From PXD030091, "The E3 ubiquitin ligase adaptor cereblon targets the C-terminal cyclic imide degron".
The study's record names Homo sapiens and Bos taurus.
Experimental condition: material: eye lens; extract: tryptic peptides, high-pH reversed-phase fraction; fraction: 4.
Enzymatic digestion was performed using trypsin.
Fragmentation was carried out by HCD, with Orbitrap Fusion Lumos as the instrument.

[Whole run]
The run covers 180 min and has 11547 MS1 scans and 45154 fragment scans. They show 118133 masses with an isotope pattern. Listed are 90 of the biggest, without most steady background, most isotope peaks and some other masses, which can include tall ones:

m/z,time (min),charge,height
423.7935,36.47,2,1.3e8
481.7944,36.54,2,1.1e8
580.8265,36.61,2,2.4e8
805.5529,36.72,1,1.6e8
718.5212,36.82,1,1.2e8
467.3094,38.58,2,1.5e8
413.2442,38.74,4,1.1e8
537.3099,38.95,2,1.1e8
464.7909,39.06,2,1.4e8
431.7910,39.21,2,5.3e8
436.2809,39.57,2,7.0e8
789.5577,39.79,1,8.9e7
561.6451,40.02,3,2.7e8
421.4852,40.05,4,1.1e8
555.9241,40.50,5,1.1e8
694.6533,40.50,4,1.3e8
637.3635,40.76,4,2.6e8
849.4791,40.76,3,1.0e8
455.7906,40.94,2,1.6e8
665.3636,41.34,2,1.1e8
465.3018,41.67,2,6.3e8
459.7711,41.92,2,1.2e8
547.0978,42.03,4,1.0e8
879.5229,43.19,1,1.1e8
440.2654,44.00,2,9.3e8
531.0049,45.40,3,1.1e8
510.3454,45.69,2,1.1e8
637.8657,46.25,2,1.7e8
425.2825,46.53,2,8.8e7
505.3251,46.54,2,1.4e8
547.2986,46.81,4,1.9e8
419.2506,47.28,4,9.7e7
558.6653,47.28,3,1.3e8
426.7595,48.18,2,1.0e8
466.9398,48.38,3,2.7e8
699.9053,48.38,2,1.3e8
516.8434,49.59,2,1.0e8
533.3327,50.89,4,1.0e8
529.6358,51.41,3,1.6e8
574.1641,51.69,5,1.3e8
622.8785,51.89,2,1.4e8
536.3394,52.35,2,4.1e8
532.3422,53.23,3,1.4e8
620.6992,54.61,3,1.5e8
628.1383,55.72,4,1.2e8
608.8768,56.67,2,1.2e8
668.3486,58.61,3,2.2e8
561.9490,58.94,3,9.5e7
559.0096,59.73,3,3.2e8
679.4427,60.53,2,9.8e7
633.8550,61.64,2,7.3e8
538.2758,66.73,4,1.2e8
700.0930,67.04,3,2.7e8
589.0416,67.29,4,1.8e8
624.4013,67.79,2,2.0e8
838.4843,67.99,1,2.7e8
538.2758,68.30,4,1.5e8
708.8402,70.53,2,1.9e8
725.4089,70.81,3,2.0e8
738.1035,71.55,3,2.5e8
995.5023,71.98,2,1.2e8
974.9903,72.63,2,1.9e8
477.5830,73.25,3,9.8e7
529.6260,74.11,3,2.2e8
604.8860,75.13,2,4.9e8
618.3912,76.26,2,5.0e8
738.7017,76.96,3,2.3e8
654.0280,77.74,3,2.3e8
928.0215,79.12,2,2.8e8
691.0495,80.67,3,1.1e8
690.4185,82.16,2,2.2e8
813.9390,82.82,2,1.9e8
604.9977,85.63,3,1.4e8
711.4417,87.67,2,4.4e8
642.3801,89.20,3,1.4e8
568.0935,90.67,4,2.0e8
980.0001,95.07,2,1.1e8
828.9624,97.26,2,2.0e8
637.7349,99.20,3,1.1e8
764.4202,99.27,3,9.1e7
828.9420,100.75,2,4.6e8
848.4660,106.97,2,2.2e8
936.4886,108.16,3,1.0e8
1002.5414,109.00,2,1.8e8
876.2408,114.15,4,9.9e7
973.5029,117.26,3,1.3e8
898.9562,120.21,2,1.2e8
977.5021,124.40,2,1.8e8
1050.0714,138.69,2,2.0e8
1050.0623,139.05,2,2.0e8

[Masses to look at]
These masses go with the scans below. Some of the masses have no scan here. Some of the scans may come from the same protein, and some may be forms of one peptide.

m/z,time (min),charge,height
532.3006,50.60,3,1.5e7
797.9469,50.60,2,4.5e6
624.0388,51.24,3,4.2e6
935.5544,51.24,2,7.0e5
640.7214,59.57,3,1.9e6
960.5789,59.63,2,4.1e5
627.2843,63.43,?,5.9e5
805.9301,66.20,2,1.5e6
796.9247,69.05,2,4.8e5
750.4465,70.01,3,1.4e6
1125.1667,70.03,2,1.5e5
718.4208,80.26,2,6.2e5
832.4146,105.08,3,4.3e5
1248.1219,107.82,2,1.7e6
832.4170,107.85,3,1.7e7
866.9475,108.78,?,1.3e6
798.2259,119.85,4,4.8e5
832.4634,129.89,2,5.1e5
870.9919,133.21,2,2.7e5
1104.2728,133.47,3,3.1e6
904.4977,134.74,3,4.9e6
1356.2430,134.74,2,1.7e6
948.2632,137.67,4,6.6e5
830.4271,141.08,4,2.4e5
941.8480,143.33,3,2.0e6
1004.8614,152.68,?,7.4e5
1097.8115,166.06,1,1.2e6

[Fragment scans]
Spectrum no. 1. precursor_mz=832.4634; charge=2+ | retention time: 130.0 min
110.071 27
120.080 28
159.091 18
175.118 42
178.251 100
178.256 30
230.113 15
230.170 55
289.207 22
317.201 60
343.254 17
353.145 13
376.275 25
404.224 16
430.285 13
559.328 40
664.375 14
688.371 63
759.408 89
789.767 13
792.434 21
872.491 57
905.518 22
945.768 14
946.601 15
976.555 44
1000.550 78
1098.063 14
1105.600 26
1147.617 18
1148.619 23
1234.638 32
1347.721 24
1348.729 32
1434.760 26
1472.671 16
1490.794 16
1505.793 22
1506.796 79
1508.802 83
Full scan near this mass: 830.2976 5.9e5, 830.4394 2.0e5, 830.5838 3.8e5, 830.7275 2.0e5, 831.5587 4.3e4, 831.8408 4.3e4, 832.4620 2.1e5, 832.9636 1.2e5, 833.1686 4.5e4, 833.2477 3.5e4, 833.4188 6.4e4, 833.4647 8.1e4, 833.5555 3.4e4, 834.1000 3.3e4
Best candidate: [TMT6plex]-SLEEAIQFITQR
Estimated confidence: 0.99
Fragment matches: imm(F) 120.080 | y1 175.118 | internal TQ 230.113 | whole tag 230.170 | a1 289.207 | b1 317.201 | y3 404.224 | b2 430.285 | b3 559.328 | y5 664.375 | b4 688.371 | b5 759.408 | y6 792.434 | b6 872.491 | y7 905.518 | y8 976.555 | b7 1000.550 | y9 1105.600 | b8 1147.617 | b8 13C 1148.619 | y10 1234.638 | y11 1347.721 | y11 13C 1348.729

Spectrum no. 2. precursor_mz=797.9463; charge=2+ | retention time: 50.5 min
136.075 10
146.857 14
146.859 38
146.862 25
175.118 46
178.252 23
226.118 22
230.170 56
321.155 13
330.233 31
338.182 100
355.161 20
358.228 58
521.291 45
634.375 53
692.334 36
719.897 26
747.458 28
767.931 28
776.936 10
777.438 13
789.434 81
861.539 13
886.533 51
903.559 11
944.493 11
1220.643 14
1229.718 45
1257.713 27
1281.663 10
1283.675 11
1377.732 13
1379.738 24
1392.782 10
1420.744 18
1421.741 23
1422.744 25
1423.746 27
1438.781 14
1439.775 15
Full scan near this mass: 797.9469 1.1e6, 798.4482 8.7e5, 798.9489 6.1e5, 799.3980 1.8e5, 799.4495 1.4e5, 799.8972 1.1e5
Best candidate: [TMT6plex]-QYLLRPQEYR
Estimated confidence: 0.99
Fragment matches: imm(Y) 136.075 | y1 175.118 | internal PQ 226.118 | whole tag 230.170 | y2-NH3 321.155 | a1 330.233 | y2 338.182 | internal PQE 355.161 | b1 358.228 | b2 521.291 | b3 634.375 | y5 692.334 | b4 747.458 | p-NH3²⁺ 789.434 | b5-NH3 886.533 | b5 903.559 | y7-NH3 944.493 | y9-NH3 1220.643 | a8 1229.718 | b8 1257.713

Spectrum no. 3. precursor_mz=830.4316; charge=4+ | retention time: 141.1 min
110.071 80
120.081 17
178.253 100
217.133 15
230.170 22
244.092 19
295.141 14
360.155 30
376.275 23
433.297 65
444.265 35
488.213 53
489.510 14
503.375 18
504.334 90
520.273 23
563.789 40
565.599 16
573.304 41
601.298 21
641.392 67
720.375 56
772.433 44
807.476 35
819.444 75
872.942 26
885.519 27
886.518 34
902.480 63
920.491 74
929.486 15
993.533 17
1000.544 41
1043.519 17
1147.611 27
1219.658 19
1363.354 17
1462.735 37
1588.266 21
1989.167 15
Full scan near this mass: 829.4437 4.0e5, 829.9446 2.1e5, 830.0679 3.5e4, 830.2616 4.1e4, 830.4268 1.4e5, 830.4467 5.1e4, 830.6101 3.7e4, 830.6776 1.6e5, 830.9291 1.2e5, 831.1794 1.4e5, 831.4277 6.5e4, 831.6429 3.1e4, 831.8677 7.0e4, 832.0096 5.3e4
Best candidate: [TMT6plex]-VDEFVTHSLPFDQINEAFDLMHAGK[TMT6plex]
Estimated confidence: 0.90
Fragment matches: imm(H) 110.071 | imm(F) 120.081 | whole tag 230.170 | internal DQ 244.092 | internal PFD 360.155 | y1 376.275 | y2 433.297 | b2 444.265 | internal PFDQ 488.213 | y3 504.334 | b7-H2O²⁺ 520.273 | b8-H2O²⁺ 563.789 | b3 573.304 | internal PFDQI 601.298 | y4 641.392 | b4 720.375 | y5 772.433 | b5 819.444 | b13²⁺ 872.942 | y6 885.519 | b6-H2O 902.480 | b6 920.491 | b14²⁺ 929.486 | y7 1000.544 | y8 1147.611

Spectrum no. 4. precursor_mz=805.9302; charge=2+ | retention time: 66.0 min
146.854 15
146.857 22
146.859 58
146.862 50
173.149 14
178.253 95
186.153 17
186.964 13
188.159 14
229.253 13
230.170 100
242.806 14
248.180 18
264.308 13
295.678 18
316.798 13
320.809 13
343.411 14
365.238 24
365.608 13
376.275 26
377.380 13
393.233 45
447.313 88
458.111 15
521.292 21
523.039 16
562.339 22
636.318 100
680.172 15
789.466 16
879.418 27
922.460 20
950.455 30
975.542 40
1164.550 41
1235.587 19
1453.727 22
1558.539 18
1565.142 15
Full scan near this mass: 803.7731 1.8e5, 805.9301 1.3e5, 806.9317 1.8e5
Best candidate: [TMT6plex]-YQDWGAVDAK[TMT6plex]
Estimated confidence: 0.99
Fragment matches: whole tag 230.170 | a1 365.238 | y1 376.275 | b1 393.233 | y2 447.313 | b2 521.292 | y3 562.339 | b3 636.318 | y6 789.466 | b5 879.418 | a6 922.460 | b6 950.455 | y7 975.542 | b8 1164.550 | b9 1235.587

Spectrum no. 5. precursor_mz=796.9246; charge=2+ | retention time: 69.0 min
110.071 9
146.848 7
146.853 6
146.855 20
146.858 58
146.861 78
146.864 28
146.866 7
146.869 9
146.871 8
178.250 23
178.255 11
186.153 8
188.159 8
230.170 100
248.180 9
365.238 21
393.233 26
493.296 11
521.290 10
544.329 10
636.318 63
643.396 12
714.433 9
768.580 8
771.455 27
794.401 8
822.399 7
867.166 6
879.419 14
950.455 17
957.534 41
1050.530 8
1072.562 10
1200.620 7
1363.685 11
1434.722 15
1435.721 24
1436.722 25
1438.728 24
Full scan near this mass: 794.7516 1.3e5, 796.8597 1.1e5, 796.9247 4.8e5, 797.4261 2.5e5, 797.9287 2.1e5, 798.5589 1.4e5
Relative to scan 4, this peptide measures about 18.01 Da lighter. The peaks in common include scan 4's b1, b2, b3, b5 and b6. Moved by the same mass: that scan's y3 to 544.329, y6 to 771.455, y7 to 957.534.
Best candidate: [TMT6plex]-YQDWGAVD[Dehydrated]AK[TMT6plex]
Estimated confidence: 0.85
Close rivals: none of these 0.15
Fragment matches: whole tag 230.170 | a1 365.238 | b1 393.233 | a2 493.296 | b2 521.290 | y3 544.329 | b3 636.318 | y4 643.396 | y5 714.433 | y6 771.455 | a4 794.401 | b4 822.399 | b5 879.419 | b6 950.455 | y7 957.534 | y8 1072.562 | y9 1200.620

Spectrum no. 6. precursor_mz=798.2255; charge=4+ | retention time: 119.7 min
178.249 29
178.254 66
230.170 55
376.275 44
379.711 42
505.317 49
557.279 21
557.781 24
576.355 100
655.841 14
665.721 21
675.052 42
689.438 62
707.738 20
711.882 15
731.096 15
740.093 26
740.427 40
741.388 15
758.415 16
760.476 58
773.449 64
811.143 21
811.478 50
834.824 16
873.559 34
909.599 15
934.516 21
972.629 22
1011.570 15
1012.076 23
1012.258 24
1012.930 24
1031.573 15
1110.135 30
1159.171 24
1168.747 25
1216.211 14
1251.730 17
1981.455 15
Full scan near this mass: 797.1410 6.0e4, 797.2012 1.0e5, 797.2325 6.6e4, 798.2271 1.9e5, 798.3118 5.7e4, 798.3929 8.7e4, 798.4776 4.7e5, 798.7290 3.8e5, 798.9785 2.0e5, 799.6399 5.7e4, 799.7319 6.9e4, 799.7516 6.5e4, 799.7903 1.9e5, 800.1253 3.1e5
Best candidate: [TMT6plex]-AWRDPEEPVLLK[TMT6plex]EPVVLALAEK[TMT6plex]
Estimated confidence: 0.99
Fragment matches: whole tag 230.170 | y1 376.275 | b4²⁺ 379.711 | y2 505.317 | b7²⁺ 557.279 | b7²⁺ 13C 557.781 | y3 576.355 | y4 689.438 | b10²⁺ 711.882 | b15³⁺ 740.093 | b15³⁺ 13C 740.427 | b4-NH3 741.388 | b4 758.415 | y5 760.476 | y6 873.559 | internal PVLLK[TMT6plex]E 909.599 | y7 972.629 | b13²⁺ 1011.570 | b13²⁺ 13C 1012.076 | b16²⁺ 1159.171 | y9 1168.747

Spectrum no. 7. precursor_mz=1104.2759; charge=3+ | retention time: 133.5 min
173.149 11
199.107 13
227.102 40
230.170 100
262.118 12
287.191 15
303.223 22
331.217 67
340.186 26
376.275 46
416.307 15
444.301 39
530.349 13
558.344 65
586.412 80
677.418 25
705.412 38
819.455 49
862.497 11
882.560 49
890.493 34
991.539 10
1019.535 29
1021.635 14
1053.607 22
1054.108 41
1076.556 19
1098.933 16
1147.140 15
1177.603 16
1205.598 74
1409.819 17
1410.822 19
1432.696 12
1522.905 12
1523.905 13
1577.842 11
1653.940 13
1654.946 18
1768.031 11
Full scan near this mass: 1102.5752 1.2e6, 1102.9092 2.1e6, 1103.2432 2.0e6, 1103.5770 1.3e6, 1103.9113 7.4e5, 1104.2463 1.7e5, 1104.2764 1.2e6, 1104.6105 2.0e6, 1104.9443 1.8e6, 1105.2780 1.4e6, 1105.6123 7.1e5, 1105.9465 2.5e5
Best candidate: [TMT6plex]-TLNFNAEGEPELLMLANWRPAQPLK[TMT6plex]
Estimated confidence: 0.90
Fragment matches: internal EP-CO 199.107 | internal EP 227.102 | whole tag 230.170 | internal NF 262.118 | a1 303.223 | b1 331.217 | internal PEL 340.186 | y1 376.275 | a2 416.307 | b2 444.301 | a3 530.349 | b3 558.344 | y3 586.412 | a4 677.418 | b4 705.412 | b5 819.455 | a6 862.497 | y6 882.560 | b6 890.493 | a7 991.539 | b7 1019.535 | y7-NH3 1021.635 | y16²⁺ 1053.607 | y16²⁺ 13C 1054.108 | b8 1076.556 | a9 1177.603 | b9 1205.598 | y10 1409.819 | y10 13C 1410.822 | y11 1522.905 | y11 13C 1523.905 | y12 1653.940 | y12 13C 1654.946

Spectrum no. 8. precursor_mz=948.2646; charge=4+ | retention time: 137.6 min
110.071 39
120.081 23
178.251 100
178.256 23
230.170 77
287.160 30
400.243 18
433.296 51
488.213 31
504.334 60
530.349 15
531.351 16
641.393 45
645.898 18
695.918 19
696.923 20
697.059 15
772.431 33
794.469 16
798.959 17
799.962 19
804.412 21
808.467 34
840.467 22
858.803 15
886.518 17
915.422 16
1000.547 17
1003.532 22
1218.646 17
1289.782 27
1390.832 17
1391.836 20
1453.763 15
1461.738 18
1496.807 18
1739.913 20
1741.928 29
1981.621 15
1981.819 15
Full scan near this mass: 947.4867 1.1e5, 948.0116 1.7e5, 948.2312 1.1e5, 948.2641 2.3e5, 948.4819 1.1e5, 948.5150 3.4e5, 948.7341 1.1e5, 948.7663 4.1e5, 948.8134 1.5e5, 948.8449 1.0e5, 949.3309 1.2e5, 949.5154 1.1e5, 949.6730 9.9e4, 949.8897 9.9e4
Best candidate: [TMT6plex]-IK[TMT6plex]VDEFVTHSLPFDQINEAFDLMHAGK[TMT6plex] as its M+1 isotope
Estimated confidence: 0.90
Fragment matches: imm(H) 110.071 | imm(F) 120.081 | whole tag 230.170 | y2 433.296 | internal PFDQ 488.213 | y3 504.334 | y4 641.393 | b8²⁺ 695.918 | y5 772.431 | b10-H2O²⁺ 798.959 | y7 1000.547 | y9 1218.646 | b7 1289.782 | b8 1390.832 | b8 13C 1391.836 | y11 1461.738

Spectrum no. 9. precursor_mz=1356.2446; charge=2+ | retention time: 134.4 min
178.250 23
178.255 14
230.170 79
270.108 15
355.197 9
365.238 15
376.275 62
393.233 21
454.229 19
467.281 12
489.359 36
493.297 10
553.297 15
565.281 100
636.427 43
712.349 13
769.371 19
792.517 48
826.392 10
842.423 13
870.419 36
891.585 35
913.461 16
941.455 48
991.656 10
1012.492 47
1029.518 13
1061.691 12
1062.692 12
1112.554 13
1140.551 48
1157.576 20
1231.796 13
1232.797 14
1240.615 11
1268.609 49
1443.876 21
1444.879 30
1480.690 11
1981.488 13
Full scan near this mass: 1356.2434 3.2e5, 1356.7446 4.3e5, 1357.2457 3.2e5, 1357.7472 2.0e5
Best candidate: [TMT6plex]-YGDFGTAAQQPDGLAVVGVFLK[TMT6plex]
Estimated confidence: 0.99
Fragment matches: whole tag 230.170 | internal PDG 270.108 | a1 365.238 | y1 376.275 | b1 393.233 | internal PDGLA 454.229 | y2 489.359 | internal PDGLAV 553.297 | b3 565.281 | y3 636.427 | b4 712.349 | b5 769.371 | y5 792.517 | a6 842.423 | b6 870.419 | y6 891.585 | a7 913.461 | b7 941.455 | b8 1012.492 | y8 1061.691 | y8 13C 1062.692 | a9 1112.554 | b9 1140.551 | y10 1231.796 | y10 13C 1232.797 | a10 1240.615 | b10 1268.609 | y12 1443.876 | y12 13C 1444.879 | b12 1480.690

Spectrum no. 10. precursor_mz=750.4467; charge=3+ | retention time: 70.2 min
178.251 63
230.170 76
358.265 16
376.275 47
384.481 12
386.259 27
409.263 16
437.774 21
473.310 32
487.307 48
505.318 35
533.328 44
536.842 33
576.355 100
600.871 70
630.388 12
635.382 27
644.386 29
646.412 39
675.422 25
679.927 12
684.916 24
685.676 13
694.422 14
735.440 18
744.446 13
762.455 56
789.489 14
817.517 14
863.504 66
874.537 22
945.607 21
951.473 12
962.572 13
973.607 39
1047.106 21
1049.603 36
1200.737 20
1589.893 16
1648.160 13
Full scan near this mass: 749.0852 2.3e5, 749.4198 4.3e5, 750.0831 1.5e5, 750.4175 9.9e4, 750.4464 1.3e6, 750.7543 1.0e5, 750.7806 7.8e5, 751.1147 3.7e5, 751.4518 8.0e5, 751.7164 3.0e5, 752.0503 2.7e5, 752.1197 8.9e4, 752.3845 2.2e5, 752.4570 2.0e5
Best candidate: [TMT6plex]-TK[TMT6plex]EGVVQSVTSVAEK[TMT6plex]
Estimated confidence: 0.99
Fragment matches: whole tag 230.170 | y1-H2O 358.265 | y1 376.275 | b3²⁺ 409.263 | b4²⁺ 437.774 | b5²⁺ 487.307 | y2 505.318 | b6²⁺ 536.842 | y3 576.355 | b7²⁺ 600.871 | b8-H2O²⁺ 635.382 | b8²⁺ 644.386 | y4 675.422 | b9-H2O²⁺ 684.916 | b10-H2O²⁺ 735.440 | b10²⁺ 744.446 | y5 762.455 | b3 817.517 | y6 863.504 | b4 874.537 | a5 945.607 | y7 962.572 | b5 973.607 | y8 1049.603 | b7 1200.737

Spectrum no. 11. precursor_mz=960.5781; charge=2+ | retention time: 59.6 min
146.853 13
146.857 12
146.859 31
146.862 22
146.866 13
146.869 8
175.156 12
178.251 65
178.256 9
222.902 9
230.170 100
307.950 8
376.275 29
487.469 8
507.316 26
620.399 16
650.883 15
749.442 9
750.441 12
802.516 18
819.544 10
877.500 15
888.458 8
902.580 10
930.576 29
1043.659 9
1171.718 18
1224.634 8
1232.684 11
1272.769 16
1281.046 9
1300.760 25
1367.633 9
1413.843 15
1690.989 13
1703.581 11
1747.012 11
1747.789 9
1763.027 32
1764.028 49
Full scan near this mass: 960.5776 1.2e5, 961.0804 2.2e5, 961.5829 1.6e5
Best candidate: [TMT6plex]-TK[TMT6plex]NQLQEIMK[TMT6plex]
Estimated confidence: 0.99
Fragment matches: whole tag 230.170 | y1 376.275 | y2 507.316 | y3 620.399 | b7²⁺ 650.883 | y4 749.442 | b3 802.516 | y5 877.500 | a4 902.580 | b4 930.576 | b5 1043.659 | b6 1171.718 | y8 1232.684 | a7 1272.769 | b7 1300.760 | b8 1413.843

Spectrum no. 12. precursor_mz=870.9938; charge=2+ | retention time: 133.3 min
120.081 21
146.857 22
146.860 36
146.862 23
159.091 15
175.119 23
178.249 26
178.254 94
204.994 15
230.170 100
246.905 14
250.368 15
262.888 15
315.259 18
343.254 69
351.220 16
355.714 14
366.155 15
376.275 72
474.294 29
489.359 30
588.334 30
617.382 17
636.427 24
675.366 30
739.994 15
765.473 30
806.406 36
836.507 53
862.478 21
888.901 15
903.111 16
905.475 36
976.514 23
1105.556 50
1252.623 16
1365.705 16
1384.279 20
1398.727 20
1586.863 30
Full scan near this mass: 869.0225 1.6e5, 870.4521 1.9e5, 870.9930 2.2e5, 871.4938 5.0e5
Best candidate: [TMT6plex]-LMNSMVAEFLK[TMT6plex]
Estimated confidence: 0.99
Fragment matches: imm(F) 120.081 | whole tag 230.170 | a1 315.259 | b1 343.254 | y1 376.275 | b2 474.294 | y2 489.359 | b3 588.334 | y3 636.427 | b4 675.366 | y4 765.473 | b5 806.406 | y5 836.507 | p-NH3²⁺ 862.478 | b6 905.475 | b7 976.514 | b8 1105.556 | b9 1252.623 | b10 1365.705 | y10 1398.727

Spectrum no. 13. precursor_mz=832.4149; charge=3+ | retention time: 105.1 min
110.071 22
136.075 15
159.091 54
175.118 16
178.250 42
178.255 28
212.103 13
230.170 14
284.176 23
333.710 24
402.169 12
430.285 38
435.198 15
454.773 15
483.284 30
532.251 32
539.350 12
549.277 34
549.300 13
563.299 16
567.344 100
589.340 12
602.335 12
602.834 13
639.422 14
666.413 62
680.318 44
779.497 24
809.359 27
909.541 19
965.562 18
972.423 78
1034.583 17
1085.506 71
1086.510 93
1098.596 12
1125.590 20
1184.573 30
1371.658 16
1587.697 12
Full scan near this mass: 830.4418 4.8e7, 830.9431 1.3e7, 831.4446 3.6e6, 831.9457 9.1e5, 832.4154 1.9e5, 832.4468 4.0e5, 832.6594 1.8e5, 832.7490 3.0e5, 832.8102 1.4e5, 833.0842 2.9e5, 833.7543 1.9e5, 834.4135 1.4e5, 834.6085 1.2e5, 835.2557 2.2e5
Best candidate: [TMT6plex]-SLHVLEGC[Carbamidomethyl]WVLYEMPNYR
Estimated confidence: 0.99
Fragment matches: imm(H) 110.071 | imm(Y) 136.075 | imm(W) 159.091 | y1 175.118 | internal PN 212.103 | whole tag 230.170 | b3²⁺ 284.176 | b4²⁺ 333.710 | b2 430.285 | y3-NH3 435.198 | b6²⁺ 454.773 | b7²⁺ 483.284 | y4-NH3 532.251 | a3 539.350 | y4 549.277 | b8²⁺ 563.299 | b3 567.344 | b4 666.413 | y5 680.318 | b5 779.497 | y6 809.359 | b7 965.562 | y7 972.423 | y8 1085.506 | y8 13C 1086.510 | b8 1125.590 | y9 1184.573 | y12 1587.697

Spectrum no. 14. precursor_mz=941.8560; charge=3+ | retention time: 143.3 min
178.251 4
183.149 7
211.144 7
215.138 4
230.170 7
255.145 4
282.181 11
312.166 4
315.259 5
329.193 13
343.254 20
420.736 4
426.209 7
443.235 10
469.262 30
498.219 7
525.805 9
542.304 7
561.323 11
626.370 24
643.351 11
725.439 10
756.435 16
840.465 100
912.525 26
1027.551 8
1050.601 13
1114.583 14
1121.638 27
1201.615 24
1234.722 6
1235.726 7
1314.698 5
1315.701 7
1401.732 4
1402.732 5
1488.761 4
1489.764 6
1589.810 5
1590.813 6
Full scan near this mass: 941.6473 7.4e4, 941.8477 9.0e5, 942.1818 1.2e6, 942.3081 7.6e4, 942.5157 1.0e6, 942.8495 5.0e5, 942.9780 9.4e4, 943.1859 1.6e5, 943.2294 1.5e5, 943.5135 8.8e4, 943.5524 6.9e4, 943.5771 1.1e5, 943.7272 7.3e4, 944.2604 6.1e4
Best candidate: not identified
Part of the spectrum fits: [TMT6plex]-IPADVDPLAITSSLSSDGVLTVNGPR [z=3] - y3 329.193 | y4 443.235 | y5 542.304 | b4 626.370 | y6 643.351 | b5 725.439 | y7 756.435 | b6 840.465 | y9 912.525 | y10 1027.551 | b8 1050.601 | y11 1114.583 | b9 1121.638 | y12 1201.615 | b10 1234.722 | y13 1314.698 | y14 1401.732 | y15 1488.761 | y16 1589.810

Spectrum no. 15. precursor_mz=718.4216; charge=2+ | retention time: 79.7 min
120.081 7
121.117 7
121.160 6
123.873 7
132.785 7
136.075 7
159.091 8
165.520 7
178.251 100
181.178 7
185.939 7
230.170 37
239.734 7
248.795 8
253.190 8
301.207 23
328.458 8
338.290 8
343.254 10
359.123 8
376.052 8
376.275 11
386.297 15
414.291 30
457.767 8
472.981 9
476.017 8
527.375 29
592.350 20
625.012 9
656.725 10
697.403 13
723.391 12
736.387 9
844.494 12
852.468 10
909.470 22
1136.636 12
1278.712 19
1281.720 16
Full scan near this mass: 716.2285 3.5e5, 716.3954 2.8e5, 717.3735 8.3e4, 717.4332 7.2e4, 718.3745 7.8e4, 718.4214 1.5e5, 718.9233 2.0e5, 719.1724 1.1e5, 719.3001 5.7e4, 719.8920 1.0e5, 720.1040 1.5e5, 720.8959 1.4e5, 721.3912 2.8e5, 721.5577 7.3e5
Best candidate: [TMT6plex]-AIIWMSEK[TMT6plex]
Estimated confidence: 0.99
Fragment matches: imm(W) 159.091 | whole tag 230.170 | b1 301.207 | y1 376.275 | a2 386.297 | b2 414.291 | b3 527.375 | y3 592.350 | y4 723.391 | b5 844.494 | y5 909.470

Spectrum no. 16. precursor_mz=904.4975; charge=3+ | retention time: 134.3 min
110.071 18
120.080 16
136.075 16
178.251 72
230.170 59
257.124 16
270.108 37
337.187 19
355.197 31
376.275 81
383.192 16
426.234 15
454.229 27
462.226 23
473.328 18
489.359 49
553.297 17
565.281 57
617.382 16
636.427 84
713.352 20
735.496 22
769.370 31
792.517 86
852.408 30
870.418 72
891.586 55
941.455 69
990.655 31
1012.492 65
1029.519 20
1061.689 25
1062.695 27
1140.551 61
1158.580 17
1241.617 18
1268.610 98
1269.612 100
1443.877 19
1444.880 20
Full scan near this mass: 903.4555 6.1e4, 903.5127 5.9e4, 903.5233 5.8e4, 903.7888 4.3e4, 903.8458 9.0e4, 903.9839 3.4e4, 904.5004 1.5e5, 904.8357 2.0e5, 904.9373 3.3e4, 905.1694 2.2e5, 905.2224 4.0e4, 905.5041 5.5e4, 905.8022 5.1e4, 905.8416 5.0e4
The same neutral mass as scan 9, in a different charge state and at about the same time. Recurring here: scan 9's b10, y1, y2, y3, y5, y6, y8 and y12.
Best candidate: [TMT6plex]-YGDFGTAAQQPDGLAVVGVFLK[TMT6plex]
Estimated confidence: 0.99
Fragment matches: imm(F) 120.080 | imm(Y) 136.075 | whole tag 230.170 | internal QQ 257.124 | internal PDG 270.108 | y1 376.275 | internal PDGL 383.192 | internal PDGLA 454.229 | y2 489.359 | internal PDGLAV 553.297 | b3 565.281 | y3 636.427 | y4 735.496 | b5 769.370 | y5 792.517 | b6-H2O 852.408 | b6 870.418 | y6 891.586 | b7 941.455 | y7 990.655 | b8 1012.492 | y8 1061.689 | y8 13C 1062.695 | b9 1140.551 | b10 1268.610 | b10 13C 1269.612 | y12 1443.877 | y12 13C 1444.880

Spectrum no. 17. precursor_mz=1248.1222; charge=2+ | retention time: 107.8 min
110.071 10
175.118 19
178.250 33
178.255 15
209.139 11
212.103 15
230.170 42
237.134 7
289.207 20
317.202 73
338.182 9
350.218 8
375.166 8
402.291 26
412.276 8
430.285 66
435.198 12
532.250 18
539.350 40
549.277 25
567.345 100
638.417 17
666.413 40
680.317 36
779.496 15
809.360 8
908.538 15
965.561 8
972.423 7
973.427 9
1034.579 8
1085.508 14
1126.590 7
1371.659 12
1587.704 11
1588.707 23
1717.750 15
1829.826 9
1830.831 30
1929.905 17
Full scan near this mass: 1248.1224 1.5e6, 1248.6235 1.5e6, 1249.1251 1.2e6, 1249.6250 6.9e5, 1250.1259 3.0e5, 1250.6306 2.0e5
The same neutral mass as scan 13, in a different charge state, but 3 min later. Recurring here: that scan's b7, y1, y4, y5, y6, y7, y8 and y12.
Best candidate: [TMT6plex]-SLHVLEGC[Carbamidomethyl]WVLYEMPNYR
Estimated confidence: 0.99
Fragment matches: imm(H) 110.071 | y1 175.118 | internal HV-CO 209.139 | internal PN 212.103 | whole tag 230.170 | internal HV 237.134 | a1 289.207 | b1 317.202 | y2 338.182 | internal LHV 350.218 | internal PNY 375.166 | a2 402.291 | b2-H2O 412.276 | b2 430.285 | y3-NH3 435.198 | y4-NH3 532.250 | a3 539.350 | y4 549.277 | b3 567.345 | a4 638.417 | b4 666.413 | y5 680.317 | b5 779.496 | y6 809.360 | b6 908.538 | b7 965.561 | y7 972.423 | y8 1085.508 | y12 1587.704 | y14 1829.826

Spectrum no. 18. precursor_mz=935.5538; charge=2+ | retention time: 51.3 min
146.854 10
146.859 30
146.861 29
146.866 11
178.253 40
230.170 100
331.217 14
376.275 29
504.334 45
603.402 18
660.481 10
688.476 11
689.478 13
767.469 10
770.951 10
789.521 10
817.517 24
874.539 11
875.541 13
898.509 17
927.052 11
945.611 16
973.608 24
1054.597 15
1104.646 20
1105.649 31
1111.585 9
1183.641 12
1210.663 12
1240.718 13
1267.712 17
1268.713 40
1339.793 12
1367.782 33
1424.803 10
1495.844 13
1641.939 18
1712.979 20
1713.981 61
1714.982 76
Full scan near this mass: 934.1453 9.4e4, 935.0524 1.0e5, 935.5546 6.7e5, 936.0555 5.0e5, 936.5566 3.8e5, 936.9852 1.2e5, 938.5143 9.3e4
Best candidate: [TMT6plex]-TK[TMT6plex]EGVMYVGAK[TMT6plex]
Estimated confidence: 0.99
Fragment matches: whole tag 230.170 | b1 331.217 | y1 376.275 | y3 504.334 | y4 603.402 | a2 660.481 | b2 688.476 | a3 789.521 | b3 817.517 | b4 874.539 | a5 945.611 | b5 973.608 | b6 1104.646 | b7 1267.712

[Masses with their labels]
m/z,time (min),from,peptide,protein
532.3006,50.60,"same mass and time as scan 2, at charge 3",[TMT6plex]-QYLLRPQEYR,CRYGC
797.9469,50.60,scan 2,[TMT6plex]-QYLLRPQEYR,CRYGC
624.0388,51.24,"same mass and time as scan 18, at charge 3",[TMT6plex]-TK[TMT6plex]EGVMYVGAK[TMT6plex],SNCG
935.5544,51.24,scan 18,[TMT6plex]-TK[TMT6plex]EGVMYVGAK[TMT6plex],SNCG
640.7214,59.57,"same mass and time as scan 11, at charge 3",[TMT6plex]-TK[TMT6plex]NQLQEIMK[TMT6plex],ANXA8
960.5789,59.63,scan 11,[TMT6plex]-TK[TMT6plex]NQLQEIMK[TMT6plex],ANXA8
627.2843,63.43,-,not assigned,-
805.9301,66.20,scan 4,[TMT6plex]-YQDWGAVDAK[TMT6plex],CRYGC
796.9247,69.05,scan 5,[TMT6plex]-YQDWGAVD[Dehydrated]AK[TMT6plex],CRYGC
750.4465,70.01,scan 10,[TMT6plex]-TK[TMT6plex]EGVVQSVTSVAEK[TMT6plex],SNCG
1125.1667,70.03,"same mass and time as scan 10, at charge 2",[TMT6plex]-TK[TMT6plex]EGVVQSVTSVAEK[TMT6plex],SNCG
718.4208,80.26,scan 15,[TMT6plex]-AIIWMSEK[TMT6plex],PFKL
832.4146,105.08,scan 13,[TMT6plex]-SLHVLEGC[Carbamidomethyl]WVLYEMPNYR,CRYGC (or a close relative)
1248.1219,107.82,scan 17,[TMT6plex]-SLHVLEGC[Carbamidomethyl]WVLYEMPNYR,CRYGC (or a close relative)
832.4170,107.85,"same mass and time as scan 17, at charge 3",[TMT6plex]-SLHVLEGC[Carbamidomethyl]WVLYEMPNYR,CRYGC (or a close relative)
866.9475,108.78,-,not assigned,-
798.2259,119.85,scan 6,[TMT6plex]-AWRDPEEPVLLK[TMT6plex]EPVVLALAEK[TMT6plex],AKR1A1
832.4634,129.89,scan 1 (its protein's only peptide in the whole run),[TMT6plex]-SLEEAIQFITQR,ALDH3A1 (rests on one peptide)
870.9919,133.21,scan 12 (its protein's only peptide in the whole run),[TMT6plex]-LMNSMVAEFLK[TMT6plex],CAP2 (rests on one peptide)
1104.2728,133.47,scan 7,[TMT6plex]-TLNFNAEGEPELLMLANWRPAQPLK[TMT6plex],CA2
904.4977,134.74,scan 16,[TMT6plex]-YGDFGTAAQQPDGLAVVGVFLK[TMT6plex],CA2
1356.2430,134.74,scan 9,[TMT6plex]-YGDFGTAAQQPDGLAVVGVFLK[TMT6plex],CA2
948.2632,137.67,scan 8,[TMT6plex]-IK[TMT6plex]VDEFVTHSLPFDQINEAFDLMHAGK[TMT6plex] as its M+1 isotope,ADH5
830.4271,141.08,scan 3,[TMT6plex]-VDEFVTHSLPFDQINEAFDLMHAGK[TMT6plex],ADH5
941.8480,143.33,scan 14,not assigned,-
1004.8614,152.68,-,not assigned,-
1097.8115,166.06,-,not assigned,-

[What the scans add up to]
- Scans 2, 4, 5, 13 and 17: 3 peptides of Gamma-crystallin C (CRYGC, Q28088). These scans cover residues 123-140, 143-152 and 154-163 of its 174 residues. 1 of the peptides could also come from a close relative.
- Scans 3 and 8: 2 peptides of Alcohol dehydrogenase class-3 (ADH5, Q3ZC42). These scans cover residues 340-366 of its 374 residues.
- Scans 7, 9 and 16: 2 peptides of Carbonic anhydrase 2 (CA2, P00921). These scans cover residues 127-148 and 227-251 of its 260 residues.
- Scans 10 and 18: 2 peptides of Gamma-synuclein (SNCG, Q9NZ50). These scans cover residues 33-58 of its 127 residues.